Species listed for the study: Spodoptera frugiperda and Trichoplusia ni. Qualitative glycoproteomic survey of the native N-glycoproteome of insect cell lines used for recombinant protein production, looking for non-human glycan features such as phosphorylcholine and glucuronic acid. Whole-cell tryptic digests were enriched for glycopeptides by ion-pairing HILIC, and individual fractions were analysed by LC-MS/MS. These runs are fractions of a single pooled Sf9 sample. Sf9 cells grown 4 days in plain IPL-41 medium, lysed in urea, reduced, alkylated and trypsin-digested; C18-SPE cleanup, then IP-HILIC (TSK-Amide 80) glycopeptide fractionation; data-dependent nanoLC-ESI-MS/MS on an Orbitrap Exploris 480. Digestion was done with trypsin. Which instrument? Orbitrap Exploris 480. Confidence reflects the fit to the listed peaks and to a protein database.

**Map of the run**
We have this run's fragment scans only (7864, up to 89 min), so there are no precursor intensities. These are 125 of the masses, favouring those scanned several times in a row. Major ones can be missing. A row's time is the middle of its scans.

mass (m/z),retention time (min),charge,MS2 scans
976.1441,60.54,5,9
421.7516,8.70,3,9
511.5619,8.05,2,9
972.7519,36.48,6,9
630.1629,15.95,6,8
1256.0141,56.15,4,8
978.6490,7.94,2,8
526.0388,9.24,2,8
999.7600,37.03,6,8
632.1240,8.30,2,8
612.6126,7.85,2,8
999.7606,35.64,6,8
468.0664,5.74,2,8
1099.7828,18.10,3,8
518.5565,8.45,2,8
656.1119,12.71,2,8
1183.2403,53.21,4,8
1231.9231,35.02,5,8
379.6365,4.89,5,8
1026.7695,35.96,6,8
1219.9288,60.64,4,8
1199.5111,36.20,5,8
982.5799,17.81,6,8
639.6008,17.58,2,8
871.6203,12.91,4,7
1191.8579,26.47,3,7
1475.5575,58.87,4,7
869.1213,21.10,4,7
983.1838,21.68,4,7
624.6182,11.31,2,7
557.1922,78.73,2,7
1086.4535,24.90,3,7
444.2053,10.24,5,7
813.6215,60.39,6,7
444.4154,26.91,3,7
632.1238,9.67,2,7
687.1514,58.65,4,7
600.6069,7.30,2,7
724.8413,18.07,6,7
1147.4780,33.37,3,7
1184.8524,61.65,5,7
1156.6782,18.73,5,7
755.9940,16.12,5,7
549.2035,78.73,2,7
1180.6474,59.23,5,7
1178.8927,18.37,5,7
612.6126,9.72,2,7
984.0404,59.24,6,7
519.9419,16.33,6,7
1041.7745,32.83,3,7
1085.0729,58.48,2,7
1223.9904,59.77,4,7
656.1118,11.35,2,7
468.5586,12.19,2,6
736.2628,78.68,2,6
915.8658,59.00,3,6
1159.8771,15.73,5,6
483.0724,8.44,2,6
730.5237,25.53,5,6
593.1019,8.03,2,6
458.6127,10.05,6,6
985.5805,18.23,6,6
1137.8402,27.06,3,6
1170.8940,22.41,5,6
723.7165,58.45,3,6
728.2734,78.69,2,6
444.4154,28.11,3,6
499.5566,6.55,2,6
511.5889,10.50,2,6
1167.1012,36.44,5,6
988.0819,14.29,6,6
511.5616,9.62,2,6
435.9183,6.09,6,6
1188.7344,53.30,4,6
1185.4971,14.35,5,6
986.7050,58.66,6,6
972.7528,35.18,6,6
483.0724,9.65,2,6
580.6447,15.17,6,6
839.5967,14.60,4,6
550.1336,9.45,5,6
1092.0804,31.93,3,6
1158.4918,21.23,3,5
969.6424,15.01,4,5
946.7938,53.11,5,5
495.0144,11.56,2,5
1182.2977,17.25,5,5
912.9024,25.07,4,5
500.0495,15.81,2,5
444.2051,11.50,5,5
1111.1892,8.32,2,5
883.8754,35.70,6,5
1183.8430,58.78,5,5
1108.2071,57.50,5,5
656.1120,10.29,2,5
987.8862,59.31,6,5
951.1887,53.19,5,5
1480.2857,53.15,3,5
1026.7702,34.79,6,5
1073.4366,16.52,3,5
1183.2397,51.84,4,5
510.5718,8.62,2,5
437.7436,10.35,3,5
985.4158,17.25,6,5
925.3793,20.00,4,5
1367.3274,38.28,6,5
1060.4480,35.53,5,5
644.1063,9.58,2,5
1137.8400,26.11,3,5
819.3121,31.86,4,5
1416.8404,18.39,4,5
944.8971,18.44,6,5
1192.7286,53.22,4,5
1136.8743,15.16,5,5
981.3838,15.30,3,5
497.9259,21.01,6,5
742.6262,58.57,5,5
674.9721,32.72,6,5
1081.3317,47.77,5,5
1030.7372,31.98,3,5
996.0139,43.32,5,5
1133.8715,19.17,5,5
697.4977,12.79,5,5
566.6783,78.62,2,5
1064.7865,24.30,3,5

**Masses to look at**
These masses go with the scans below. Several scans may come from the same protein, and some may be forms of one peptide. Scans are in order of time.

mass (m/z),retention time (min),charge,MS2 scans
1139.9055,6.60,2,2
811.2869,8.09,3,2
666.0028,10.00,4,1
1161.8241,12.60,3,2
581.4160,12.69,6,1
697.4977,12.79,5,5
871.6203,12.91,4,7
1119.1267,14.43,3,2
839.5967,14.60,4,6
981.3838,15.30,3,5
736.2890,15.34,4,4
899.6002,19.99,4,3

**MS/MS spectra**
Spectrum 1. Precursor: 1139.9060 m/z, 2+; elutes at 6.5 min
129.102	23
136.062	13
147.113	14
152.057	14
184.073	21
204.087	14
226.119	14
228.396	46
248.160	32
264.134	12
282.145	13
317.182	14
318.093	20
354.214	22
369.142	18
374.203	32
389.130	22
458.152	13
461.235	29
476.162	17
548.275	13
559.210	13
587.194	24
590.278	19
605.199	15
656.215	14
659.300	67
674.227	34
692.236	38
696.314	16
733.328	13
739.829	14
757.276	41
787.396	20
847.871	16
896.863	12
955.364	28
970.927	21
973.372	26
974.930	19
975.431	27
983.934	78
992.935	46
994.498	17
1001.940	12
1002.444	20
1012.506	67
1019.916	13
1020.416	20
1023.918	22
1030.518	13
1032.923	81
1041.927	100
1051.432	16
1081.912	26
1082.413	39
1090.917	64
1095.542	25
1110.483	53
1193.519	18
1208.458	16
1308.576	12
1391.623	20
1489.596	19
Identified fragments: [(147.113, "y1 +K"), (248.160, "y2 +T"), (559.210, "y5 +SGS[+79.9663]"), (1208.458, "y10"), (389.130, "b4"), (476.162, "b5 +S"), (605.199, "b6 +E"), (692.236, "b7 +S"), (129.102, "y1-H2O"), (317.182, "y3-H3PO4"), (374.203, "y4-H3PO4"), (461.235, "y5-H3PO4"), (590.278, "y6-H3PO4"), (757.276, "y7-H3PO4"), (1110.483, "y10-H3PO4"), (1489.596, "y13-H3PO4"), (896.863, "y16-H3PO4^2"), (458.152, "b5-H2O"), (587.194, "b6-H2O"), (674.227, "b7-H2O"), (973.372, "b10-H3PO4"), (1090.917, "p-H3PO4^2"), (318.093, "SDD internal"), (354.214, "PQK internal"), (733.328, "PTT[+79.9663]PQK internal")]
Rank 1: ASDDSESPTT[+79.9663]PQKS[+79.9663]ESGS[+79.9663]TK (0.70) / ASDDSESPT[+79.9663]TPQKS[+79.9663]ESGS[+79.9663]TK (0.15) / ASDDSESPTT[+79.9663]PQKS[+79.9663]ES[+79.9663]GSTK (0.05)
From: Eukaryotic peptide chain release factor GTP-binding subunit ERF3A isoform X1 (LOC118264000, A0A2H1VE87)

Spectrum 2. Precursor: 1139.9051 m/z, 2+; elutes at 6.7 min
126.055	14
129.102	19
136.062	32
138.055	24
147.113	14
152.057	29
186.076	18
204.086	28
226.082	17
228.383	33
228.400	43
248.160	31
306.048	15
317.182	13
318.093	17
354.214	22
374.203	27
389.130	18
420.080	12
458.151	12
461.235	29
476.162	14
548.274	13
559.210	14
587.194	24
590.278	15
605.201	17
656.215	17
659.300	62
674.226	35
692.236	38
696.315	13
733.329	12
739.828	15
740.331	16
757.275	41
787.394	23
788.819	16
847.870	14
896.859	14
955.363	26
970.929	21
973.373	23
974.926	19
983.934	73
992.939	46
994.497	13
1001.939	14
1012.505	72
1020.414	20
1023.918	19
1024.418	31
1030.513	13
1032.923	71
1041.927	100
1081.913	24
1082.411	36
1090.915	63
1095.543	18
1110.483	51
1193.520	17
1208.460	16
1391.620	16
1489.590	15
Identified fragments: [(147.113, "y1 +K"), (248.160, "y2 +T"), (559.210, "y5 +SGS[+79.9663]"), (1208.460, "y10"), (389.130, "b4"), (476.162, "b5 +S"), (605.201, "b6 +E"), (692.236, "b7 +S"), (129.102, "y1-H2O"), (317.182, "y3-H3PO4"), (374.203, "y4-H3PO4"), (461.235, "y5-H3PO4"), (590.278, "y6-H3PO4"), (757.275, "y7-H3PO4"), (1110.483, "y10-H3PO4"), (1489.590, "y13-H3PO4"), (788.819, "y14-H3PO4^2"), (896.859, "y16-H3PO4^2"), (458.151, "b5-H2O"), (587.194, "b6-H2O"), (674.226, "b7-H2O"), (973.373, "b10-H3PO4"), (1090.915, "p-H3PO4^2"), (318.093, "SDD internal"), (354.214, "PQK internal"), (733.329, "PTT[+79.9663]PQK internal")]
Rank 1: ASDDSESPTT[+79.9663]PQKS[+79.9663]ESGS[+79.9663]TK (0.70) / ASDDSESPT[+79.9663]TPQKS[+79.9663]ESGS[+79.9663]TK (0.15) / ASDDSESPTT[+79.9663]PQKS[+79.9663]ES[+79.9663]GSTK (0.05)
From: Eukaryotic peptide chain release factor GTP-binding subunit ERF3A isoform X1 (LOC118264000, A0A2H1VE87)

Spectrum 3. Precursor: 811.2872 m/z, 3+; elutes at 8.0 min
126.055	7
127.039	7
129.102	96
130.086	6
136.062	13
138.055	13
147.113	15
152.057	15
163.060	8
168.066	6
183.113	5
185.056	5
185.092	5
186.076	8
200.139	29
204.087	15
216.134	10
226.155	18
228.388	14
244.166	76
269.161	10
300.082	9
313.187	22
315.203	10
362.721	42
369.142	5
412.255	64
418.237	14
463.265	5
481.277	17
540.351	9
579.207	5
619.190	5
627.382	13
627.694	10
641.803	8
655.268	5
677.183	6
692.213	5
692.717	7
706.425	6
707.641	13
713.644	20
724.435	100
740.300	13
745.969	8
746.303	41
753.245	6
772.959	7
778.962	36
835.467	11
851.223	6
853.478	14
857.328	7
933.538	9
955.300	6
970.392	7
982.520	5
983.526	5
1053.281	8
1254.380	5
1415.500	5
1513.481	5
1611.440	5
Identified fragments: [(147.113, "y1 +K"), (244.166, "y2 +P"), (315.203, "y3 +A"), (412.255, "y4 +P"), (540.351, "y5 +K"), (627.382, "y6 +S"), (724.435, "y7 +P"), (362.721, "y7^2"), (853.478, "y8 +E"), (982.520, "y9 +E"), (200.139, "b2 +KA"), (851.223, "b7"), (1053.281, "b9 +SD"), (129.102, "y1-H2O"), (130.086, "y1-NH3"), (226.155, "y2-H2O"), (706.425, "y7-H2O"), (835.467, "y8-H2O"), (418.237, "y8-H2O^2"), (183.113, "b2-NH3"), (269.161, "b3-H3PO4"), (753.245, "b7-H3PO4"), (955.300, "b9-H3PO4"), (185.092, "PS internal"), (216.134, "SK internal"), (313.187, "PSK internal"), (481.277, "PSKPA internal"), (983.526, "y9 isotope")]
Rank 1: KAS[+79.9663]SS[+79.9663]DDSDDS[+79.9663]DEEPSKPAPK (0.40) / KAS[+79.9663]S[+79.9663]SDDSDDS[+79.9663]DEEPSKPAPK (0.35) / KASS[+79.9663]S[+79.9663]DDSDDS[+79.9663]DEEPSKPAPK (0.20)
From: Nucleolar protein dao-5 isoform X1 (LOC118281650, A0A9R0DKC0)

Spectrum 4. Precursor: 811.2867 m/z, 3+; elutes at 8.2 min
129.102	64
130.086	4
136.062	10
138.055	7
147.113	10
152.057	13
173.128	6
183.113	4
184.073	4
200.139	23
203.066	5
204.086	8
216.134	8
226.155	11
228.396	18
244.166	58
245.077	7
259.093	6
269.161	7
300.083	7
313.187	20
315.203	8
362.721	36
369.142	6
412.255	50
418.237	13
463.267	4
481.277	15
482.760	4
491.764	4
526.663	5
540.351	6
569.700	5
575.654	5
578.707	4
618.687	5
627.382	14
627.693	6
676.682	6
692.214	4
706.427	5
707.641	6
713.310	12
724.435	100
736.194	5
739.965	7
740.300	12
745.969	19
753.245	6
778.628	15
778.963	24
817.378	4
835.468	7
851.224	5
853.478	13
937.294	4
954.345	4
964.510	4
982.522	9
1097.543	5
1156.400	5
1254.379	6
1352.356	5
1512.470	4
Identified fragments: [(147.113, "y1 +K"), (244.166, "y2 +P"), (315.203, "y3 +A"), (412.255, "y4 +P"), (540.351, "y5 +K"), (627.382, "y6 +S"), (724.435, "y7 +P"), (362.721, "y7^2"), (853.478, "y8 +E"), (982.522, "y9 +E"), (491.764, "y9^2"), (1097.543, "y10 +D"), (200.139, "b2 +KA"), (184.073, "b3^2 +S[+79.9663]"), (736.194, "b6 +S[+79.9663]SD"), (851.224, "b7 +D"), (129.102, "y1-H2O"), (130.086, "y1-NH3"), (226.155, "y2-H2O"), (706.427, "y7-H2O"), (835.468, "y8-H2O"), (418.237, "y8-H2O^2"), (964.510, "y9-H2O"), (482.760, "y9-H2O^2"), (183.113, "b2-NH3"), (269.161, "b3-H3PO4"), (753.245, "b7-H3PO4"), (575.654, "b10-H3PO4^2"), (1352.356, "b12-H3PO4"), (676.682, "b12-H3PO4^2"), (778.628, "p-H3PO4^3"), (203.066, "SD internal"), (216.134, "SK internal"), (245.077, "DE internal"), (259.093, "EE internal"), (313.187, "PSK internal"), (481.277, "PSKPA internal"), (778.963, "p-H3PO4^3 isotope")]
Rank 1: KAS[+79.9663]S[+79.9663]SDDS[+79.9663]DDSDEEPSKPAPK (0.40) / KAS[+79.9663]SS[+79.9663]DDS[+79.9663]DDSDEEPSKPAPK (0.30) / KASS[+79.9663]S[+79.9663]DDS[+79.9663]DDSDEEPSKPAPK (0.15) / KAS[+79.9663]S[+79.9663]SDDSDDS[+79.9663]DEEPSKPAPK (0.10)
From: Nucleolar protein dao-5 isoform X1 (LOC118281650, A0A9R0DKC0)

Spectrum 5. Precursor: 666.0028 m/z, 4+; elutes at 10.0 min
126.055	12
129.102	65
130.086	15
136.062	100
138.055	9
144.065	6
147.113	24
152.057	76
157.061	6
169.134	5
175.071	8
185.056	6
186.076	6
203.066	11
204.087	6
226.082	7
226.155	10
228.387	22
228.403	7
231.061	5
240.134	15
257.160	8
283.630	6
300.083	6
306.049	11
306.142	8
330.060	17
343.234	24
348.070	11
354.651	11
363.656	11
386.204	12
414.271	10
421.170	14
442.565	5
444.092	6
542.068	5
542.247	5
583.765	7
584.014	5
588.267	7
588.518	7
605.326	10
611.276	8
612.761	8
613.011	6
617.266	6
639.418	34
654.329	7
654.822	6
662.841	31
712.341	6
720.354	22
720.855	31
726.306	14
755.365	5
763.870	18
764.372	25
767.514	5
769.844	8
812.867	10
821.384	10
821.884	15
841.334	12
Identified fragments: [(147.113, "y1 +K"), (343.234, "y3 +PV"), (414.271, "y4 +A"), (639.418, "y6 +PK"), (767.514, "y7 +K"), (257.160, "b2 +KQ"), (386.204, "b3 +E"), (129.102, "y1-H2O"), (130.086, "y1-NH3"), (605.326, "y11-H3PO4^2"), (662.841, "y12-H3PO4^2"), (720.354, "y13-H3PO4^2"), (763.870, "y14-H3PO4^2"), (821.384, "y15-H3PO4^2"), (240.134, "b2-NH3"), (720.855, "y13-H3PO4^2 isotope"), (764.372, "y14-H3PO4^2 isotope"), (821.884, "y15-H3PO4^2 isotope")]
Rank 1: KQES[+79.9663]SS[+79.9663]DDSDDS[+79.9663]EDEKPKAPVK (0.40) / KQESS[+79.9663]S[+79.9663]DDSDDS[+79.9663]EDEKPKAPVK (0.35) / KQES[+79.9663]S[+79.9663]SDDSDDS[+79.9663]EDEKPKAPVK (0.20)
From: Nucleolar protein dao-5 isoform X1 (LOC118281650, A0A9R0DKC0)

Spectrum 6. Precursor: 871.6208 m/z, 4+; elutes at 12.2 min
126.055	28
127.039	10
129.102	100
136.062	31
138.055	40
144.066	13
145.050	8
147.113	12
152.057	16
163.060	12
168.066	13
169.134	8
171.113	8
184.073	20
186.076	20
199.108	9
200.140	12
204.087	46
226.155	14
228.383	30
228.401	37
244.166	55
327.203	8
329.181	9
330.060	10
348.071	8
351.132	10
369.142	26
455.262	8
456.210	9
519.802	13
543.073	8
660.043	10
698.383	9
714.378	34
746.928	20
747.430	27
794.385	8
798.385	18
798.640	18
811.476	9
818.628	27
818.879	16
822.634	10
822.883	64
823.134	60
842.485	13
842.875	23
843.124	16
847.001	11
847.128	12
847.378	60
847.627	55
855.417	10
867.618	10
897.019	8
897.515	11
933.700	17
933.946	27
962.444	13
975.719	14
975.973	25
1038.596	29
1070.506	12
Identified fragments: [(147.113, "y1 +K"), (244.166, "y2 +P"), (714.378, "y7"), (1038.596, "y10 +PVK"), (519.802, "y10^2"), (746.928, "y14^2"), (897.019, "y17^2 +TAK"), (660.043, "y19^3 +NA"), (698.383, "y20^3 +D"), (200.140, "b2 +KA"), (329.181, "b3 +E"), (129.102, "y1-H2O"), (226.155, "y2-H2O"), (327.203, "y3-H2O"), (847.128, "p-H3PO4^4"), (747.430, "y14^2 isotope"), (897.515, "y17^2 isotope")]
Rank 1: KAES[+79.9663]SDDS[+79.9663]DS[+79.9663]EDNATAKPTKQPVKPSNATPK (0.20) / KAES[+79.9663]S[+79.9663]DDS[+79.9663]DSEDNATAKPTKQPVKPSNATPK (0.20) / KAES[+79.9663]S[+79.9663]DDSDS[+79.9663]EDNATAKPTKQPVKPSNATPK (0.20) / KAESS[+79.9663]DDS[+79.9663]DS[+79.9663]EDNATAKPTKQPVKPSNATPK (0.20)
From: Nucleolar protein dao-5 isoform X1 (LOC118281650, A0A9R0DKC0), if the peptide is right

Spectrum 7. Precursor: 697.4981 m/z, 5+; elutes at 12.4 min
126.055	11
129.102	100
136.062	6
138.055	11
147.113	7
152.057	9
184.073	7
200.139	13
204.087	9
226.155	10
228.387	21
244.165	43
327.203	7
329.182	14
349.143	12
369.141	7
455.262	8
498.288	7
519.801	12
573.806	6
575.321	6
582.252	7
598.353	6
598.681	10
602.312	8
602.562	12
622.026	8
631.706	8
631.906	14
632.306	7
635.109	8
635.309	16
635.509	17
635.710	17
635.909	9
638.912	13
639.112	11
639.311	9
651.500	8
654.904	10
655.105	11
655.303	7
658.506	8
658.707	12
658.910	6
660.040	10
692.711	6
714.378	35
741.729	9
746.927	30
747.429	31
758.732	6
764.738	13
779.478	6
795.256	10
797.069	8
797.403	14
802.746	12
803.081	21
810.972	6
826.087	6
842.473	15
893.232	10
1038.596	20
Identified fragments: [(147.113, "y1 +K"), (244.165, "y2 +P"), (714.378, "y7"), (842.473, "y8 +K"), (1038.596, "y10 +PV"), (519.801, "y10^2"), (746.927, "y14^2"), (498.288, "y14^3"), (810.972, "y15^2 +K"), (598.353, "y17^3 +TA"), (622.026, "y18^3 +A"), (660.040, "y19^3 +N"), (797.069, "y22^3 +S[+79.9663]ED"), (200.139, "b2 +KA"), (329.182, "b3 +E"), (893.232, "b7"), (129.102, "y1-H2O"), (226.155, "y2-H2O"), (327.203, "y3-H2O"), (575.321, "y11-NH3^2"), (795.256, "b7-H3PO4"), (455.262, "PTKQ internal"), (747.429, "y14^2 isotope"), (797.403, "y22^3 isotope")]
Rank 1: KAES[+79.9663]S[+79.9663]DDSDS[+79.9663]EDNATAKPTKQPVKPSNATPK (0.40) / KAES[+79.9663]S[+79.9663]DDS[+79.9663]DSEDNATAKPTKQPVKPSNATPK (0.35) / KAES[+79.9663]S[+79.9663]DDSDSEDNAT[+79.9663]AKPTKQPVKPSNATPK (0.10)
From: Nucleolar protein dao-5 isoform X1 (LOC118281650, A0A9R0DKC0)

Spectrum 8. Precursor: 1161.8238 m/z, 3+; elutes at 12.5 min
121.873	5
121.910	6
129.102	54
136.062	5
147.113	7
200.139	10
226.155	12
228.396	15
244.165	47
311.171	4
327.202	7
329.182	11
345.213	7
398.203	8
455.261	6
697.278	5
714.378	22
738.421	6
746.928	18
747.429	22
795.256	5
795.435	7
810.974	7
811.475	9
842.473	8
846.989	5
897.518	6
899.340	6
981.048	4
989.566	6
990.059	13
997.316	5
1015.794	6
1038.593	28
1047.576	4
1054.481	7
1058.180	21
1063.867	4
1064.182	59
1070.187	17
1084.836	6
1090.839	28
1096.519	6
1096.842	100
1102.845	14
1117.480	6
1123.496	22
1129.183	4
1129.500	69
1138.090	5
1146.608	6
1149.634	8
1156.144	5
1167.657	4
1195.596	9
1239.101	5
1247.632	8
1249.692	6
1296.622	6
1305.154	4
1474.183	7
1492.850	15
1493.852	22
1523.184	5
Identified fragments: [(147.113, "y1 +K"), (244.165, "y2 +P"), (345.213, "y3 +T"), (714.378, "y7"), (842.473, "y8 +K"), (1038.593, "y10 +PV"), (1492.850, "y14"), (746.928, "y14^2"), (810.974, "y15^2 +K"), (989.566, "y19^2"), (200.139, "b2 +KA"), (329.182, "b3 +E"), (129.102, "y1-H2O"), (226.155, "y2-H2O"), (327.202, "y3-H2O"), (1149.634, "y11-NH3"), (738.421, "y14-NH3^2"), (981.048, "y19-NH3^2"), (311.171, "b3-H2O"), (398.203, "b4-H3PO4"), (795.256, "b7-H3PO4"), (997.316, "b9-H3PO4"), (1156.144, "p-NH3^3"), (455.261, "PTKQ internal"), (747.429, "y14^2 isotope"), (811.475, "y15^2 isotope"), (1493.852, "y14 isotope")]
Rank 1: KAES[+79.9663]S[+79.9663]DDSDS[+79.9663]EDNATAKPTKQPVKPSNATPK (0.45) / KAES[+79.9663]SDDS[+79.9663]DS[+79.9663]EDNATAKPTKQPVKPSNATPK (0.15) / KAESS[+79.9663]DDS[+79.9663]DS[+79.9663]EDNATAKPTKQPVKPSNATPK (0.10) / KAES[+79.9663]S[+79.9663]DDS[+79.9663]DSEDNATAKPTKQPVKPSNATPK (0.05)
From: Nucleolar protein dao-5 isoform X1 (LOC118281650, A0A9R0DKC0), if the peptide is right

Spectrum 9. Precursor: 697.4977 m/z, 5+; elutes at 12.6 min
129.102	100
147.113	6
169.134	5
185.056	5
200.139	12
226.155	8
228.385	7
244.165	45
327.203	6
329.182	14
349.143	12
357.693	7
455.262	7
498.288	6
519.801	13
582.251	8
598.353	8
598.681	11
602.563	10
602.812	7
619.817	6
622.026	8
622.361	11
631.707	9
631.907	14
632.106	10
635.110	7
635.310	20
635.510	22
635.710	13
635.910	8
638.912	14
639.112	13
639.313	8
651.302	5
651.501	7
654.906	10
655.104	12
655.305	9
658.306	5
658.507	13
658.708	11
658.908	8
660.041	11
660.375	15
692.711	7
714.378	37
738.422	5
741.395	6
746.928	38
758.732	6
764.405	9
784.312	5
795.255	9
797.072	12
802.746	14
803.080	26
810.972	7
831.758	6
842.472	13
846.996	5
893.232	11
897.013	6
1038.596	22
Identified fragments: [(147.113, "y1 +K"), (244.165, "y2 +P"), (714.378, "y7"), (357.693, "y7^2"), (842.472, "y8 +K"), (1038.596, "y10 +PV"), (519.801, "y10^2"), (746.928, "y14^2"), (498.288, "y14^3"), (810.972, "y15^2 +K"), (897.013, "y17^2 +TA"), (598.353, "y17^3"), (622.026, "y18^3 +A"), (660.041, "y19^3 +N"), (741.395, "y21^3 +ED"), (200.139, "b2 +KA"), (329.182, "b3 +E"), (893.232, "b7"), (129.102, "y1-H2O"), (226.155, "y2-H2O"), (327.203, "y3-H2O"), (795.255, "b7-H3PO4"), (455.262, "PTKQ internal"), (622.361, "y18^3 isotope"), (660.375, "y19^3 isotope")]
Rank 1: KAES[+79.9663]S[+79.9663]DDSDS[+79.9663]EDNATAKPTKQPVKPSNATPK (0.50) / KAES[+79.9663]S[+79.9663]DDS[+79.9663]DSEDNATAKPTKQPVKPSNATPK (0.40)
From: Nucleolar protein dao-5 isoform X1 (LOC118281650, A0A9R0DKC0)

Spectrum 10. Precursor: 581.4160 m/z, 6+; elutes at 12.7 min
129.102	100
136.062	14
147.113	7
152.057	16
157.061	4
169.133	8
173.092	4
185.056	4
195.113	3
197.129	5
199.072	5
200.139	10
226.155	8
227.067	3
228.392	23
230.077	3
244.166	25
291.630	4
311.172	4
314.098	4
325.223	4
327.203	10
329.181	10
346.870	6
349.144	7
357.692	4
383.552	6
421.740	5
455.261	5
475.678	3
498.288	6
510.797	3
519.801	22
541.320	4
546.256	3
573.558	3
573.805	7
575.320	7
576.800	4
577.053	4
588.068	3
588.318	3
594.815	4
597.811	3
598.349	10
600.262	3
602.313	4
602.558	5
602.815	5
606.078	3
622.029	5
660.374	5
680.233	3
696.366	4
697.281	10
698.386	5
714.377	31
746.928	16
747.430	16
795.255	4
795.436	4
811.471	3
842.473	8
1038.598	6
Identified fragments: [(147.113, "y1 +K"), (244.166, "y2 +P"), (714.377, "y7"), (357.692, "y7^2"), (842.473, "y8 +K"), (421.740, "y8^2"), (1038.598, "y10 +PV"), (519.801, "y10^2"), (346.870, "y10^3"), (746.928, "y14^2"), (498.288, "y14^3"), (598.349, "y17^3 +TAK"), (622.029, "y18^3 +A"), (698.386, "y20^3 +DN"), (200.139, "b2 +KA"), (329.181, "b3 +E"), (129.102, "y1-H2O"), (226.155, "y2-H2O"), (327.203, "y3-H2O"), (696.366, "y7-H2O"), (510.797, "y10-H2O^2"), (575.320, "y11-NH3^2"), (311.172, "b3-H2O"), (680.233, "b6-H3PO4"), (795.255, "b7-H3PO4"), (325.223, "PVK internal"), (455.261, "PTKQ internal"), (747.430, "y14^2 isotope")]
Rank 1: KAES[+79.9663]S[+79.9663]DDSDS[+79.9663]EDNATAKPTKQPVKPSNATPK (0.20) / KAES[+79.9663]S[+79.9663]DDS[+79.9663]DSEDNATAKPTKQPVKPSNATPK (0.20) / KAES[+79.9663]SDDS[+79.9663]DS[+79.9663]EDNATAKPTKQPVKPSNATPK (0.10) / KAES[+79.9663]S[+79.9663]DDSDSEDNAT[+79.9663]AKPTKQPVKPSNATPK (0.10)
From: Nucleolar protein dao-5 isoform X1 (LOC118281650, A0A9R0DKC0), if the peptide is right

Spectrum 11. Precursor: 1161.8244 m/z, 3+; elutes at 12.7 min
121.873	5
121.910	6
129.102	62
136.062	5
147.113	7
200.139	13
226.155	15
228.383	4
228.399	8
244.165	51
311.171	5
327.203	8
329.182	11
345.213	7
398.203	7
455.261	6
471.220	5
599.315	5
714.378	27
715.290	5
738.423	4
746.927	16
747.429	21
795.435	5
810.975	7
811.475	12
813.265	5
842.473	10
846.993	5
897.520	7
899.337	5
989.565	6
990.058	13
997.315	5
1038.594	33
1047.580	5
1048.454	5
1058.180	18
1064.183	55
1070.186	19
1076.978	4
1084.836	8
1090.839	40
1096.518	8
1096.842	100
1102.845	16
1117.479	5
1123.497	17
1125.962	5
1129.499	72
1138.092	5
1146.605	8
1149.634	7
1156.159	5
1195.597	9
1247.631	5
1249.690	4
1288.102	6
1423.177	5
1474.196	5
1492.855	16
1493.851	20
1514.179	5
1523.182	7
Identified fragments: [(147.113, "y1 +K"), (244.165, "y2 +P"), (345.213, "y3 +T"), (714.378, "y7"), (842.473, "y8 +K"), (1038.594, "y10 +PV"), (1492.855, "y14"), (746.927, "y14^2"), (810.975, "y15^2 +K"), (989.565, "y19^2"), (200.139, "b2 +KA"), (329.182, "b3 +E"), (813.265, "b7"), (129.102, "y1-H2O"), (226.155, "y2-H2O"), (327.203, "y3-H2O"), (599.315, "y6-H2O"), (1149.634, "y11-NH3"), (311.171, "b3-H2O"), (398.203, "b4-H3PO4"), (715.290, "b7-H3PO4"), (997.315, "b9-H3PO4"), (1156.159, "p-NH3^3"), (455.261, "PTKQ internal"), (471.220, "PSNAT internal"), (747.429, "y14^2 isotope"), (811.475, "y15^2 isotope"), (1493.851, "y14 isotope")]
Rank 1: KAES[+79.9663]SDDS[+79.9663]DS[+79.9663]EDNATAKPTKQPVKPSNATPK (0.40) / KAESS[+79.9663]DDS[+79.9663]DS[+79.9663]EDNATAKPTKQPVKPSNATPK (0.35)
From: Nucleolar protein dao-5 isoform X1 (LOC118281650, A0A9R0DKC0), if the peptide is right

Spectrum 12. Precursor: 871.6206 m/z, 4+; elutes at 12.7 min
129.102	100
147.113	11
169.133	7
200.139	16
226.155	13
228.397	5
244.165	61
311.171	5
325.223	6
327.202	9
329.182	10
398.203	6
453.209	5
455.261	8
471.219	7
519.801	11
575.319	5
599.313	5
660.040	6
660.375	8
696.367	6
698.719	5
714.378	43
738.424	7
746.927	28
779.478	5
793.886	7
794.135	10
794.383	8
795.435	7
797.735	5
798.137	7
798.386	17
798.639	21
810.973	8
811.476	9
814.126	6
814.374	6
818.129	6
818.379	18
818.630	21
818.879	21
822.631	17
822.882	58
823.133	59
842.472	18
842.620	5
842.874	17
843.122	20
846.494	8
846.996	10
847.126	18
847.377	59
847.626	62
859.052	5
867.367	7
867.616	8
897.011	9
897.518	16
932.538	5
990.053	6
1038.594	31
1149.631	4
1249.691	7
Identified fragments: [(147.113, "y1 +K"), (244.165, "y2 +P"), (714.378, "y7"), (842.472, "y8 +K"), (1038.594, "y10 +PV"), (519.801, "y10^2"), (746.927, "y14^2"), (810.973, "y15^2 +K"), (846.494, "y16^2 +A"), (897.011, "y17^2 +T"), (932.538, "y18^2 +A"), (660.040, "y19^3 +N"), (200.139, "b2 +KA"), (329.182, "b3 +E"), (129.102, "y1-H2O"), (226.155, "y2-H2O"), (327.202, "y3-H2O"), (599.313, "y6-H2O"), (696.367, "y7-H2O"), (1149.631, "y11-NH3"), (575.319, "y11-NH3^2"), (311.171, "b3-H2O"), (398.203, "b4-H3PO4"), (847.126, "p-H3PO4^4"), (867.367, "p-NH3^4"), (325.223, "PVK internal"), (455.261, "PTKQ internal"), (471.219, "PSNAT internal"), (660.375, "y19^3 isotope"), (811.476, "y15^2 isotope"), (846.996, "y16^2 isotope"), (847.377, "p-H3PO4^4 isotope"), (847.626, "p-H3PO4^4 2nd isotope"), (867.616, "p-NH3^4 isotope"), (897.518, "y17^2 isotope")]
Rank 1: KAES[+79.9663]S[+79.9663]DDS[+79.9663]DSEDNATAKPTKQPVKPSNATPK (0.25) / KAES[+79.9663]S[+79.9663]DDSDS[+79.9663]EDNATAKPTKQPVKPSNATPK (0.25) / KAES[+79.9663]SDDS[+79.9663]DS[+79.9663]EDNATAKPTKQPVKPSNATPK (0.20) / KAESS[+79.9663]DDS[+79.9663]DS[+79.9663]EDNATAKPTKQPVKPSNATPK (0.15)
From: Nucleolar protein dao-5 isoform X1 (LOC118281650, A0A9R0DKC0)

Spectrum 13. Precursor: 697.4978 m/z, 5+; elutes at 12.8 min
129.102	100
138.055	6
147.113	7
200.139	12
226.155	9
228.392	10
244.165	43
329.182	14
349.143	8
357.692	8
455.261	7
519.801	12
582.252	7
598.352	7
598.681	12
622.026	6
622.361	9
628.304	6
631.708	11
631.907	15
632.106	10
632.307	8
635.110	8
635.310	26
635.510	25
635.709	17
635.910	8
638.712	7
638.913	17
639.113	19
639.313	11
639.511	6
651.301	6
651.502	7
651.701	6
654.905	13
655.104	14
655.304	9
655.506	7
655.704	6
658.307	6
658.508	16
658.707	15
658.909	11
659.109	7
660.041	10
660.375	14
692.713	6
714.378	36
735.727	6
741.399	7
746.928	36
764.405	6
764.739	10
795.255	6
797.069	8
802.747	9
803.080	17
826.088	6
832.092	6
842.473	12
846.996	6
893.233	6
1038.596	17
Identified fragments: [(147.113, "y1 +K"), (244.165, "y2 +P"), (714.378, "y7"), (357.692, "y7^2"), (842.473, "y8 +K"), (1038.596, "y10 +PV"), (519.801, "y10^2"), (746.928, "y14^2"), (598.352, "y17^3 +TAK"), (622.026, "y18^3 +A"), (660.041, "y19^3 +N"), (741.399, "y21^3 +ED"), (797.069, "y22^3 +S[+79.9663]"), (200.139, "b2 +KA"), (329.182, "b3 +E"), (893.233, "b7"), (129.102, "y1-H2O"), (226.155, "y2-H2O"), (795.255, "b7-H3PO4"), (455.261, "PTKQ internal"), (598.681, "y17^3 isotope"), (622.361, "y18^3 isotope"), (660.375, "y19^3 isotope")]
Rank 1: KAES[+79.9663]S[+79.9663]DDSDS[+79.9663]EDNATAKPTKQPVKPSNATPK (0.40) / KAES[+79.9663]S[+79.9663]DDS[+79.9663]DSEDNATAKPTKQPVKPSNATPK (0.30) / KAES[+79.9663]S[+79.9663]DDSDSEDNAT[+79.9663]AKPTKQPVKPSNATPK (0.10)
From: Nucleolar protein dao-5 isoform X1 (LOC118281650, A0A9R0DKC0)

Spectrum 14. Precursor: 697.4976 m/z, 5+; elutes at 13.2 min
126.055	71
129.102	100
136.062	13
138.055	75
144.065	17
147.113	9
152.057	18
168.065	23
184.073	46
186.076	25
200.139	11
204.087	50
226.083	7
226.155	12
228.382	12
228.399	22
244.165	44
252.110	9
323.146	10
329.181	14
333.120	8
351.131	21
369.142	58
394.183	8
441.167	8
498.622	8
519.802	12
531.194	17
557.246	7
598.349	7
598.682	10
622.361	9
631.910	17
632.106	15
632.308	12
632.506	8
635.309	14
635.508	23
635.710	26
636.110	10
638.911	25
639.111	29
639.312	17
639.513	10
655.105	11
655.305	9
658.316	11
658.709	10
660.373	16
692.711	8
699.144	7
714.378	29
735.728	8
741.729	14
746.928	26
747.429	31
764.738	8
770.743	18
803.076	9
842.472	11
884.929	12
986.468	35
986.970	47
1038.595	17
Identified fragments: [(147.113, "y1 +K"), (244.165, "y2 +P"), (714.378, "y7"), (842.472, "y8 +K"), (1038.595, "y10 +PV"), (519.802, "y10^2"), (746.928, "y14^2"), (598.349, "y17^3 +TAK"), (200.139, "b2 +KA"), (329.181, "b3 +E"), (129.102, "y1-H2O"), (226.155, "y2-H2O"), (598.682, "y17^3 isotope"), (747.429, "y14^2 isotope")]
Rank 1: KAES[+79.9663]SDDS[+79.9663]DS[+79.9663]EDNATAKPTKQPVKPSNATPK (0.15) / KAES[+79.9663]S[+79.9663]DDS[+79.9663]DSEDNATAKPTKQPVKPSNATPK (0.15) / KAES[+79.9663]S[+79.9663]DDSDS[+79.9663]EDNATAKPTKQPVKPSNATPK (0.15) / KAESS[+79.9663]DDS[+79.9663]DS[+79.9663]EDNATAKPTKQPVKPSNATPK (0.10)
From: Nucleolar protein dao-5 isoform X1 (LOC118281650, A0A9R0DKC0), if the peptide is right

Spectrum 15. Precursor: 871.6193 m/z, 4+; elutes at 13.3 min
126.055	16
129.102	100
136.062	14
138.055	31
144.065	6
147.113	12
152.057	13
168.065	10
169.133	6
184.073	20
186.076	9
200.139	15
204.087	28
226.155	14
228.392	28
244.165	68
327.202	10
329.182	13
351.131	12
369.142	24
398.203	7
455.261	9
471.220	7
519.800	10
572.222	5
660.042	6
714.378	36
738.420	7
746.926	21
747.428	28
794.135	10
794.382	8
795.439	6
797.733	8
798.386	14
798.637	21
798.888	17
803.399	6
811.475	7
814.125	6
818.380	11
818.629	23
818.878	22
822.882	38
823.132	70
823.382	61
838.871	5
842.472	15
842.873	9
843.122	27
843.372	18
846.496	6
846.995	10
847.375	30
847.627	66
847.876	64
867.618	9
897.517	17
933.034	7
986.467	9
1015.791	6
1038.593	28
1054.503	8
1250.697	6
Identified fragments: [(147.113, "y1 +K"), (244.165, "y2 +P"), (714.378, "y7"), (842.472, "y8 +K"), (1038.593, "y10 +PV"), (519.800, "y10^2"), (746.926, "y14^2"), (846.496, "y16^2 +AK"), (660.042, "y19^3 +NAT"), (200.139, "b2 +KA"), (329.182, "b3 +E"), (129.102, "y1-H2O"), (226.155, "y2-H2O"), (327.202, "y3-H2O"), (738.420, "y14-NH3^2"), (398.203, "b4-H3PO4"), (455.261, "PTKQ internal"), (471.220, "PSNAT internal"), (747.428, "y14^2 isotope"), (846.995, "y16^2 isotope")]
Rank 1: KAES[+79.9663]S[+79.9663]DDS[+79.9663]DSEDNATAKPTKQPVKPSNATPK (0.20) / KAES[+79.9663]S[+79.9663]DDSDS[+79.9663]EDNATAKPTKQPVKPSNATPK (0.20) / KAES[+79.9663]SDDS[+79.9663]DS[+79.9663]EDNATAKPTKQPVKPSNATPK (0.15) / KAESS[+79.9663]DDS[+79.9663]DS[+79.9663]EDNATAKPTKQPVKPSNATPK (0.10)
From: Nucleolar protein dao-5 isoform X1 (LOC118281650, A0A9R0DKC0), if the peptide is right

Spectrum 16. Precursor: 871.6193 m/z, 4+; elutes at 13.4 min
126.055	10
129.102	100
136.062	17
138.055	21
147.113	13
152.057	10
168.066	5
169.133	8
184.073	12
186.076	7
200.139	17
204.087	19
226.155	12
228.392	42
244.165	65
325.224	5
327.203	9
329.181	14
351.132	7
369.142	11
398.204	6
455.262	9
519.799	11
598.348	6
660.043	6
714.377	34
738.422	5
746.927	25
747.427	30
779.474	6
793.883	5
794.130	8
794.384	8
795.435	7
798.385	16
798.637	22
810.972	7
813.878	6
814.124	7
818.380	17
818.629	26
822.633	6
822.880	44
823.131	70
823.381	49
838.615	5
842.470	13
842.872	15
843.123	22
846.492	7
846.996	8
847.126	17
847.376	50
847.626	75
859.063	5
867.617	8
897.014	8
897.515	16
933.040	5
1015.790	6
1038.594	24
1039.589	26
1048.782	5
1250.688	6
Identified fragments: [(147.113, "y1 +K"), (244.165, "y2 +P"), (714.377, "y7"), (842.470, "y8 +K"), (1038.594, "y10 +PV"), (519.799, "y10^2"), (746.927, "y14^2"), (810.972, "y15^2 +K"), (846.492, "y16^2 +A"), (897.014, "y17^2 +T"), (598.348, "y17^3"), (660.043, "y19^3 +NA"), (200.139, "b2 +KA"), (329.181, "b3 +E"), (129.102, "y1-H2O"), (226.155, "y2-H2O"), (327.203, "y3-H2O"), (398.204, "b4-H3PO4"), (847.126, "p-H3PO4^4"), (325.224, "PVK internal"), (455.262, "PTKQ internal"), (747.427, "y14^2 isotope"), (846.996, "y16^2 isotope"), (847.376, "p-H3PO4^4 isotope"), (847.626, "p-H3PO4^4 2nd isotope"), (897.515, "y17^2 isotope"), (1039.589, "y10 isotope")]
Rank 1: KAES[+79.9663]S[+79.9663]DDS[+79.9663]DSEDNATAKPTKQPVKPSNATPK (0.25) / KAES[+79.9663]S[+79.9663]DDSDS[+79.9663]EDNATAKPTKQPVKPSNATPK (0.25) / KAES[+79.9663]SDDS[+79.9663]DS[+79.9663]EDNATAKPTKQPVKPSNATPK (0.20) / KAESS[+79.9663]DDS[+79.9663]DS[+79.9663]EDNATAKPTKQPVKPSNATPK (0.15)
From: Nucleolar protein dao-5 isoform X1 (LOC118281650, A0A9R0DKC0)

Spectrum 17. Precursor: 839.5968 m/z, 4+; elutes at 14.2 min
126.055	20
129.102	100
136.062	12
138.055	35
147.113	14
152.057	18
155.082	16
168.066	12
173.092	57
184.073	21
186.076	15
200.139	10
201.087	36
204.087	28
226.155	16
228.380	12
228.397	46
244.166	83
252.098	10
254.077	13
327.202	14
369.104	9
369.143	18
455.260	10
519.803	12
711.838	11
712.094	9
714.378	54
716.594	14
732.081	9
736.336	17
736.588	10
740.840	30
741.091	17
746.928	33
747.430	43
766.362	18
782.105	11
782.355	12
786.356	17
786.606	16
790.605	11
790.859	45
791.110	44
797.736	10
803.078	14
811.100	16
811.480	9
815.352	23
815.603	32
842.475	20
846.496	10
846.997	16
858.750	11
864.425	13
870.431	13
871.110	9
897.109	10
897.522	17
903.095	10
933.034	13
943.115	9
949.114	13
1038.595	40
Identified fragments: [(147.113, "y1 +K"), (244.166, "y2 +P"), (714.378, "y7"), (842.475, "y8 +K"), (1038.595, "y10 +PV"), (519.803, "y10^2"), (746.928, "y14^2"), (846.496, "y16^2 +AK"), (201.087, "b2 +AE"), (129.102, "y1-H2O"), (226.155, "y2-H2O"), (327.202, "y3-H2O"), (173.092, "a2"), (455.260, "PTKQ internal"), (747.430, "y14^2 isotope"), (846.997, "y16^2 isotope")]
Rank 1: AESS[+79.9663]DDS[+79.9663]DS[+79.9663]EDNATAKPTKQPVKPSNATPK (0.20) / AES[+79.9663]S[+79.9663]DDSDS[+79.9663]EDNATAKPTKQPVKPSNATPK (0.15) / AES[+79.9663]SDDS[+79.9663]DS[+79.9663]EDNATAKPTKQPVKPSNATPK (0.15) / AES[+79.9663]S[+79.9663]DDS[+79.9663]DSEDNATAKPTKQPVKPSNATPK (0.15)
From: Nucleolar protein dao-5 isoform X1 (LOC118281650, A0A9R0DKC0), if the peptide is right

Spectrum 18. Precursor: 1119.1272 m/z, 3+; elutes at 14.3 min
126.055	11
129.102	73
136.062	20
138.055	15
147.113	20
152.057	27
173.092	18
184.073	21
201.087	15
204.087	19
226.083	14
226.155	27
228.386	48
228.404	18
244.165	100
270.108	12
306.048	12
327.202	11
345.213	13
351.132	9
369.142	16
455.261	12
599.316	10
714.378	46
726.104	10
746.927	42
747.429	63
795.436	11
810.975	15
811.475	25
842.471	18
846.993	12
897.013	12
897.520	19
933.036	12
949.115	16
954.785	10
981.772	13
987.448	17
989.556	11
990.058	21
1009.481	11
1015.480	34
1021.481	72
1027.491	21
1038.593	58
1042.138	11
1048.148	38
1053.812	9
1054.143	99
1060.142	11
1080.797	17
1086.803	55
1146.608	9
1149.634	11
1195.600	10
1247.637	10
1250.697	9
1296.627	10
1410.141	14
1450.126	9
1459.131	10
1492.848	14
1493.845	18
Identified fragments: [(147.113, "y1 +K"), (244.165, "y2 +P"), (345.213, "y3 +T"), (714.378, "y7"), (842.471, "y8 +K"), (1038.593, "y10 +PV"), (1492.848, "y14"), (746.927, "y14^2"), (810.975, "y15^2 +K"), (897.013, "y17^2 +TA"), (989.556, "y19^2 +NA"), (201.087, "b2 +AE"), (129.102, "y1-H2O"), (226.155, "y2-H2O"), (327.202, "y3-H2O"), (599.316, "y6-H2O"), (1149.634, "y11-NH3"), (270.108, "b3-H3PO4"), (173.092, "a2"), (455.261, "PTKQ internal"), (747.429, "y14^2 isotope"), (811.475, "y15^2 isotope"), (897.520, "y17^2 isotope"), (990.058, "y19^2 isotope"), (1493.845, "y14 isotope")]
Rank 1: AES[+79.9663]SDDS[+79.9663]DS[+79.9663]EDNATAKPTKQPVKPSNATPK (0.35) / AES[+79.9663]S[+79.9663]DDS[+79.9663]DSEDNATAKPTKQPVKPSNATPK (0.20) / AES[+79.9663]S[+79.9663]DDSDS[+79.9663]EDNATAKPTKQPVKPSNATPK (0.15) / AESS[+79.9663]DDS[+79.9663]DS[+79.9663]EDNATAKPTKQPVKPSNATPK (0.15)
From: Nucleolar protein dao-5 isoform X1 (LOC118281650, A0A9R0DKC0)

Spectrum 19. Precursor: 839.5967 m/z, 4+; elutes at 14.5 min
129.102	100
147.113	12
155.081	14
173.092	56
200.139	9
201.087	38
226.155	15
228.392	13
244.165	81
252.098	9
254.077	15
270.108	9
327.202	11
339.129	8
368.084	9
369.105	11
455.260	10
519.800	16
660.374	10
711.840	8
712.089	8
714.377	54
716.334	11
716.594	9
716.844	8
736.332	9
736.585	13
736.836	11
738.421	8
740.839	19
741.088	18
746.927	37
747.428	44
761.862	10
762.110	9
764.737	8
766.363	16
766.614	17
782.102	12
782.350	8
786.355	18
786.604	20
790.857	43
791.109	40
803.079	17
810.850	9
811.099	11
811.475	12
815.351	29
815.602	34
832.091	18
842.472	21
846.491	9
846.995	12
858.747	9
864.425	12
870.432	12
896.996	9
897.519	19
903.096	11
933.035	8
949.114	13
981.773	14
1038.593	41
Identified fragments: [(147.113, "y1 +K"), (244.165, "y2 +P"), (714.377, "y7"), (842.472, "y8 +K"), (1038.593, "y10 +PV"), (519.800, "y10^2"), (746.927, "y14^2"), (846.491, "y16^2 +AK"), (201.087, "b2 +AE"), (368.084, "b3 +S[+79.9663]"), (129.102, "y1-H2O"), (226.155, "y2-H2O"), (327.202, "y3-H2O"), (270.108, "b3-H3PO4"), (173.092, "a2"), (455.260, "PTKQ internal"), (747.428, "y14^2 isotope"), (846.995, "y16^2 isotope")]
Rank 1: AES[+79.9663]SDDS[+79.9663]DS[+79.9663]EDNATAKPTKQPVKPSNATPK (0.20) / AES[+79.9663]S[+79.9663]DDSDS[+79.9663]EDNATAKPTKQPVKPSNATPK (0.20) / AES[+79.9663]S[+79.9663]DDS[+79.9663]DSEDNATAKPTKQPVKPSNATPK (0.15) / AESS[+79.9663]DDS[+79.9663]DS[+79.9663]EDNATAKPTKQPVKPSNATPK (0.10)
From: Nucleolar protein dao-5 isoform X1 (LOC118281650, A0A9R0DKC0), if the peptide is right

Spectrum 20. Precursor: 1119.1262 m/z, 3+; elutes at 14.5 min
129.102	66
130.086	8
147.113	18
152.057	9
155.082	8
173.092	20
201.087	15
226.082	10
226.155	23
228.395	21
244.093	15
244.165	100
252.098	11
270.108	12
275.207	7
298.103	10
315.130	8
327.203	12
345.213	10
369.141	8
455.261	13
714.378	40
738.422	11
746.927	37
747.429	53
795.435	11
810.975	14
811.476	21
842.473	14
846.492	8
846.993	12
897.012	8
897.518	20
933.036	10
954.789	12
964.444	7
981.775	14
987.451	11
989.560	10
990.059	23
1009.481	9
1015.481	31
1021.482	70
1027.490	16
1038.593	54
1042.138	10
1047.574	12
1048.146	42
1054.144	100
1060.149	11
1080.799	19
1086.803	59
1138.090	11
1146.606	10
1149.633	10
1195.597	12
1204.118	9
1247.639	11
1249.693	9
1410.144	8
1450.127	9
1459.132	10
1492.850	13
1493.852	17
Identified fragments: [(147.113, "y1 +K"), (244.165, "y2 +P"), (345.213, "y3 +T"), (714.378, "y7"), (842.473, "y8 +K"), (1038.593, "y10 +PV"), (1492.850, "y14"), (746.927, "y14^2"), (810.975, "y15^2 +K"), (846.492, "y16^2 +A"), (897.012, "y17^2 +T"), (989.560, "y19^2 +NA"), (201.087, "b2 +AE"), (129.102, "y1-H2O"), (130.086, "y1-NH3"), (226.155, "y2-H2O"), (327.203, "y3-H2O"), (1149.633, "y11-NH3"), (270.108, "b3-H3PO4"), (173.092, "a2"), (455.261, "PTKQ internal"), (747.429, "y14^2 isotope"), (811.476, "y15^2 isotope"), (846.993, "y16^2 isotope"), (990.059, "y19^2 isotope"), (1493.852, "y14 isotope")]
Rank 1: AES[+79.9663]SDDS[+79.9663]DS[+79.9663]EDNATAKPTKQPVKPSNATPK (0.30) / AES[+79.9663]S[+79.9663]DDS[+79.9663]DSEDNATAKPTKQPVKPSNATPK (0.20) / AES[+79.9663]S[+79.9663]DDSDS[+79.9663]EDNATAKPTKQPVKPSNATPK (0.15) / AESS[+79.9663]DDS[+79.9663]DS[+79.9663]EDNATAKPTKQPVKPSNATPK (0.15)
From: Nucleolar protein dao-5 isoform X1 (LOC118281650, A0A9R0DKC0)

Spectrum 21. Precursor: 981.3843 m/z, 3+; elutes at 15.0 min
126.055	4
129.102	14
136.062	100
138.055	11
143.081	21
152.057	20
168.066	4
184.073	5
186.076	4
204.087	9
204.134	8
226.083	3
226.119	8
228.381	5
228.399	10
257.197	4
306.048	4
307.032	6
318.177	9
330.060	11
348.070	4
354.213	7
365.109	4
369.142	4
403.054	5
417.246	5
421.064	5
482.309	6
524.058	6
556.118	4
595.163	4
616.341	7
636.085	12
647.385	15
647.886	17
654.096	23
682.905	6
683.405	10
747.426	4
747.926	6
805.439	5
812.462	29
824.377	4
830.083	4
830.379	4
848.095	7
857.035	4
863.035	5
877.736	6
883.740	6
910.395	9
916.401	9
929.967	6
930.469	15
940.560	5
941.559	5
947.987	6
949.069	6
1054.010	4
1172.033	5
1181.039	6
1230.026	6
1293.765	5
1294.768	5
Identified fragments: [(204.134, "y2 +GK"), (318.177, "y3 +N"), (417.246, "y4 +V"), (616.341, "y6 +AQ"), (812.462, "y8 +PV"), (940.560, "y9 +K"), (1293.765, "y12 +PQK"), (647.385, "y12^2"), (682.905, "y13^2 +A"), (747.426, "y14^2 +E"), (143.081, "b2 +AA"), (129.102, "y1-H2O"), (647.886, "y12^2 isotope"), (683.405, "y13^2 isotope"), (747.926, "y14^2 isotope"), (941.559, "y9 isotope"), (1294.768, "y12 isotope")]
Rank 1: AAES[+79.9663]S[+79.9663]DDDSS[+79.9663]EDEAPQKKPVAQVNGK (0.25) / AAES[+79.9663]S[+79.9663]DDDS[+79.9663]SEDEAPQKKPVAQVNGK (0.25) / AAES[+79.9663]SDDDS[+79.9663]S[+79.9663]EDEAPQKKPVAQVNGK (0.20) / AAESS[+79.9663]DDDS[+79.9663]S[+79.9663]EDEAPQKKPVAQVNGK (0.15)
From: Nucleolar protein dao-5 isoform X1 (LOC118281650, A0A9R0DKC0)

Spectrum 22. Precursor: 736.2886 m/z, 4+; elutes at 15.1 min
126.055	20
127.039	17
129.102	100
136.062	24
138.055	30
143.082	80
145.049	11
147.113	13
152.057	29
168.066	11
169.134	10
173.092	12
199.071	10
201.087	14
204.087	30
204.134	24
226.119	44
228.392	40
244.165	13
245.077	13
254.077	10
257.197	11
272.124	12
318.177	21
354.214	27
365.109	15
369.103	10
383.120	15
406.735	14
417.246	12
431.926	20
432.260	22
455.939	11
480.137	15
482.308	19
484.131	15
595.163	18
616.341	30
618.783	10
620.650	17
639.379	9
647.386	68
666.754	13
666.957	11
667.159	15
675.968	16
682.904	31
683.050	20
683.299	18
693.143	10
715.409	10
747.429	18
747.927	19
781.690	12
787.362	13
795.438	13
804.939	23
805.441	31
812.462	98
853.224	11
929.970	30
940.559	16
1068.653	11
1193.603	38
Identified fragments: [(147.113, "y1 +K"), (204.134, "y2 +G"), (318.177, "y3 +N"), (417.246, "y4 +V"), (616.341, "y6 +AQ"), (715.409, "y7 +V"), (812.462, "y8 +P"), (406.735, "y8^2"), (940.559, "y9 +K"), (1068.653, "y10 +K"), (647.386, "y12^2 +PQ"), (431.926, "y12^3"), (682.904, "y13^2 +A"), (747.429, "y14^2 +E"), (804.939, "y15^2 +D"), (143.082, "b2 +AA"), (272.124, "b3 +E"), (129.102, "y1-H2O"), (795.438, "y8-NH3"), (853.224, "b8-H3PO4"), (354.214, "PQK internal"), (482.308, "PQKK internal"), (432.260, "y12^3 isotope"), (747.927, "y14^2 isotope"), (805.441, "y15^2 isotope")]
Rank 1: AAES[+79.9663]S[+79.9663]DDDS[+79.9663]SEDEAPQKKPVAQVNGK (0.40) / AAES[+79.9663]S[+79.9663]DDDSS[+79.9663]EDEAPQKKPVAQVNGK (0.30) / AAESS[+79.9663]DDDS[+79.9663]S[+79.9663]EDEAPQKKPVAQVNGK (0.15) / AAES[+79.9663]SDDDS[+79.9663]S[+79.9663]EDEAPQKKPVAQVNGK (0.10)
From: Nucleolar protein dao-5 isoform X1 (LOC118281650, A0A9R0DKC0)

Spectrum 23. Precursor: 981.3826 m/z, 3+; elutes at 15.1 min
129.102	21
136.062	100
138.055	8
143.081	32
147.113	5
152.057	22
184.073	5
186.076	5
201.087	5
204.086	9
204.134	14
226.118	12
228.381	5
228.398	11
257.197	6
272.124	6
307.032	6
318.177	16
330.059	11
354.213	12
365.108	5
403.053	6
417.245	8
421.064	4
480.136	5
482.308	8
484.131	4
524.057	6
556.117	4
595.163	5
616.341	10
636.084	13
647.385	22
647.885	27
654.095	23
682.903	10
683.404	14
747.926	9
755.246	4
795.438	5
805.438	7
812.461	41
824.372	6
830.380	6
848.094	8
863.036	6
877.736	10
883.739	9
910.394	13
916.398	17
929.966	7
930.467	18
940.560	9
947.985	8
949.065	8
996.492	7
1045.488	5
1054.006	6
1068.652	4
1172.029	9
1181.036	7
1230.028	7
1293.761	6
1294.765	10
Identified fragments: [(147.113, "y1 +K"), (204.134, "y2 +G"), (318.177, "y3 +N"), (417.245, "y4 +V"), (616.341, "y6 +AQ"), (812.461, "y8 +PV"), (940.560, "y9 +K"), (1068.652, "y10 +K"), (1293.761, "y12 +PQ"), (647.385, "y12^2"), (682.903, "y13^2 +A"), (143.081, "b2 +AA"), (272.124, "b3 +E"), (129.102, "y1-H2O"), (795.438, "y8-NH3"), (354.213, "PQK internal"), (482.308, "PQKK internal"), (647.885, "y12^2 isotope"), (683.404, "y13^2 isotope"), (1294.765, "y12 isotope")]
Rank 1: AAES[+79.9663]S[+79.9663]DDDS[+79.9663]SEDEAPQKKPVAQVNGK (0.35) / AAES[+79.9663]S[+79.9663]DDDSS[+79.9663]EDEAPQKKPVAQVNGK (0.35) / AAESS[+79.9663]DDDS[+79.9663]S[+79.9663]EDEAPQKKPVAQVNGK (0.15) / AAES[+79.9663]SDDDS[+79.9663]S[+79.9663]EDEAPQKKPVAQVNGK (0.10)
From: Nucleolar protein dao-5 isoform X1 (LOC118281650, A0A9R0DKC0)

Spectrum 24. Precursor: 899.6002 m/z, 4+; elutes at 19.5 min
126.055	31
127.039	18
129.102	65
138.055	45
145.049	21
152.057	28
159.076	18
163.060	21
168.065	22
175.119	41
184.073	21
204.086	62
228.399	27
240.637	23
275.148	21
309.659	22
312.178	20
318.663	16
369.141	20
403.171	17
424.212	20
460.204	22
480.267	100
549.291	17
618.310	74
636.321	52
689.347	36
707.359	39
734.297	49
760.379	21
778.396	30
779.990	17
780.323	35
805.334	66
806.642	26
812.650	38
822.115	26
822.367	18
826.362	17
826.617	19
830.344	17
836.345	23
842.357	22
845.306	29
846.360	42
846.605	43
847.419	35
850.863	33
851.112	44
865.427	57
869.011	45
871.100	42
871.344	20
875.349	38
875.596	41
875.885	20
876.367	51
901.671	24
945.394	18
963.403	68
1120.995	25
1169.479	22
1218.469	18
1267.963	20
Identified fragments: [(175.119, "y1 +R"), (312.178, "y2 +H"), (480.267, "y4 +PA"), (240.637, "y4^2"), (734.297, "y6 +SS[+79.9663]"), (805.334, "y7 +A"), (403.171, "y7^2"), (876.367, "y8 +A"), (963.403, "y9 +S"), (460.204, "b4"), (845.306, "b23^3"), (549.291, "y5-H3PO4"), (275.148, "y5-H3PO4^2"), (636.321, "y6-H3PO4"), (318.663, "y6-H3PO4^2"), (707.359, "y7-H3PO4"), (778.396, "y8-H3PO4"), (865.427, "y9-H3PO4"), (945.394, "y9-H2O"), (1218.469, "b23-H3PO4^2")]
Rank 1: KDTDGS[+79.9663]RPSSALSS[+79.9663]RS[+79.9663]DDGGTTDVSAASS[+79.9663]PAHR (0.10) / KDTDGS[+79.9663]RPSS[+79.9663]ALSS[+79.9663]RSDDGGTTDVSAASS[+79.9663]PAHR (0.10) / KDTDGS[+79.9663]RPSSALS[+79.9663]SRS[+79.9663]DDGGTTDVSAASS[+79.9663]PAHR (0.10) / KDTDGS[+79.9663]RPS[+79.9663]SALSS[+79.9663]RSDDGGTTDVSAASS[+79.9663]PAHR (0.05)
From: SFRICE_009943 (SFRICE_009943, A0A2H1VFZ5), if the peptide is right

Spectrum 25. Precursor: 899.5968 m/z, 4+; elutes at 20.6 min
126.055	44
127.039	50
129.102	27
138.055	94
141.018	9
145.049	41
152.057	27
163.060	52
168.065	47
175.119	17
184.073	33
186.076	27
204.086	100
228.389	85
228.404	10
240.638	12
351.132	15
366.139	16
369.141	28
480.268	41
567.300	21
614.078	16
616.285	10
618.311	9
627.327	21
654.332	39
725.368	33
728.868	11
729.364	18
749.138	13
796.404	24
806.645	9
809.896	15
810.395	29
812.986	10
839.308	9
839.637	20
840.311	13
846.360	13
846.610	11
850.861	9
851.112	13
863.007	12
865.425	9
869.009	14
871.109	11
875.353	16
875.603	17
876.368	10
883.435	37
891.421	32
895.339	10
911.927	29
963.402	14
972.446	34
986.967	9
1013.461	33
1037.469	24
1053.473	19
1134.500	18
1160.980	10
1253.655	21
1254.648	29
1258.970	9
Identified fragments: [(175.119, "y1 +R"), (480.268, "y4 +PAH"), (240.638, "y4^2"), (567.300, "y5 +S"), (654.332, "y6 +S"), (725.368, "y7 +A"), (796.404, "y8 +A"), (883.435, "y9 +S"), (865.425, "y9-H2O"), (895.339, "p-NH3^4")]
Rank 1: KDTDGS[+79.9663]RPS[+79.9663]S[+79.9663]ALSSRS[+79.9663]DDGGTTDVSAASSPAHR (0.05) / KDTDGS[+79.9663]RPSS[+79.9663]ALS[+79.9663]SRS[+79.9663]DDGGTTDVSAASSPAHR (0.05) / KDTDGS[+79.9663]RPSS[+79.9663]ALS[+79.9663]S[+79.9663]RSDDGGTTDVSAASSPAHR (0.05) / KDTDGS[+79.9663]RPS[+79.9663]S[+79.9663]ALSS[+79.9663]RSDDGGTTDVSAASSPAHR (0.05)
From: SFRICE_009943 (SFRICE_009943, A0A2H1VFZ5), if the peptide is right

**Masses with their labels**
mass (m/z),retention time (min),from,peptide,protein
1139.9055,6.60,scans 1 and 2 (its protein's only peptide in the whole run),ASDDSESPTT[+79.9663]PQKS[+79.9663]ESGS[+79.9663]TK (site uncertain),Eukaryotic peptide chain release factor GTP-binding subunit ERF3A isoform X1 (A0A2H1VE87) (rests on one peptide)
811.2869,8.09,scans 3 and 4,KAS[+79.9663]SS[+79.9663]DDSDDS[+79.9663]DEEPSKPAPK (site uncertain),Nucleolar protein dao-5 isoform X1 (A0A9R0DKC0)
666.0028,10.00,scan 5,KQES[+79.9663]SS[+79.9663]DDSDDS[+79.9663]EDEKPKAPVK (site uncertain),Nucleolar protein dao-5 isoform X1 (A0A9R0DKC0)
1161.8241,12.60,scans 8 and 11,KAES[+79.9663]S[+79.9663]DDSDS[+79.9663]EDNATAKPTKQPVKPSNATPK (only a guess),"Nucleolar protein dao-5 isoform X1 (A0A9R0DKC0), if the peptide is right"
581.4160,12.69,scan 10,KAES[+79.9663]S[+79.9663]DDSDS[+79.9663]EDNATAKPTKQPVKPSNATPK (only a guess),"Nucleolar protein dao-5 isoform X1 (A0A9R0DKC0), if the peptide is right"
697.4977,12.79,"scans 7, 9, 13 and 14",KAES[+79.9663]S[+79.9663]DDSDS[+79.9663]EDNATAKPTKQPVKPSNATPK (site uncertain),Nucleolar protein dao-5 isoform X1 (A0A9R0DKC0)
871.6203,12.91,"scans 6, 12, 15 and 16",KAES[+79.9663]S[+79.9663]DDS[+79.9663]DSEDNATAKPTKQPVKPSNATPK (site uncertain),Nucleolar protein dao-5 isoform X1 (A0A9R0DKC0)
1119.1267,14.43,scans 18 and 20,AES[+79.9663]SDDS[+79.9663]DS[+79.9663]EDNATAKPTKQPVKPSNATPK (site uncertain),Nucleolar protein dao-5 isoform X1 (A0A9R0DKC0)
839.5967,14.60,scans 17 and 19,AES[+79.9663]SDDS[+79.9663]DS[+79.9663]EDNATAKPTKQPVKPSNATPK (only a guess),"Nucleolar protein dao-5 isoform X1 (A0A9R0DKC0), if the peptide is right"
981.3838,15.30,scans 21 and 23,AAES[+79.9663]S[+79.9663]DDDS[+79.9663]SEDEAPQKKPVAQVNGK (site uncertain),Nucleolar protein dao-5 isoform X1 (A0A9R0DKC0)
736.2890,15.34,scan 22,AAES[+79.9663]S[+79.9663]DDDS[+79.9663]SEDEAPQKKPVAQVNGK (site uncertain),Nucleolar protein dao-5 isoform X1 (A0A9R0DKC0)
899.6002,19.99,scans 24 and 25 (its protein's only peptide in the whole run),KDTDGS[+79.9663]RPSSALSS[+79.9663]RS[+79.9663]DDGGTTDVSAASS[+79.9663]PAHR (only a guess),"SFRICE_009943 (A0A2H1VFZ5), if the peptide is right (rests on one peptide)"

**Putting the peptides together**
- Scans 3, 4, 5, 7, 9, 12, 13, 16, 18, 20, 21, 22 and 23: 5 peptides of Nucleolar protein dao-5 isoform X1 (LOC118281650, A0A9R0DKC0). These scans cover residues 62-87, 123-153, 342-363 and 486-506 of its 746 residues. Scans 6, 8, 10, 11, 14, 15, 17 and 19 may belong here too.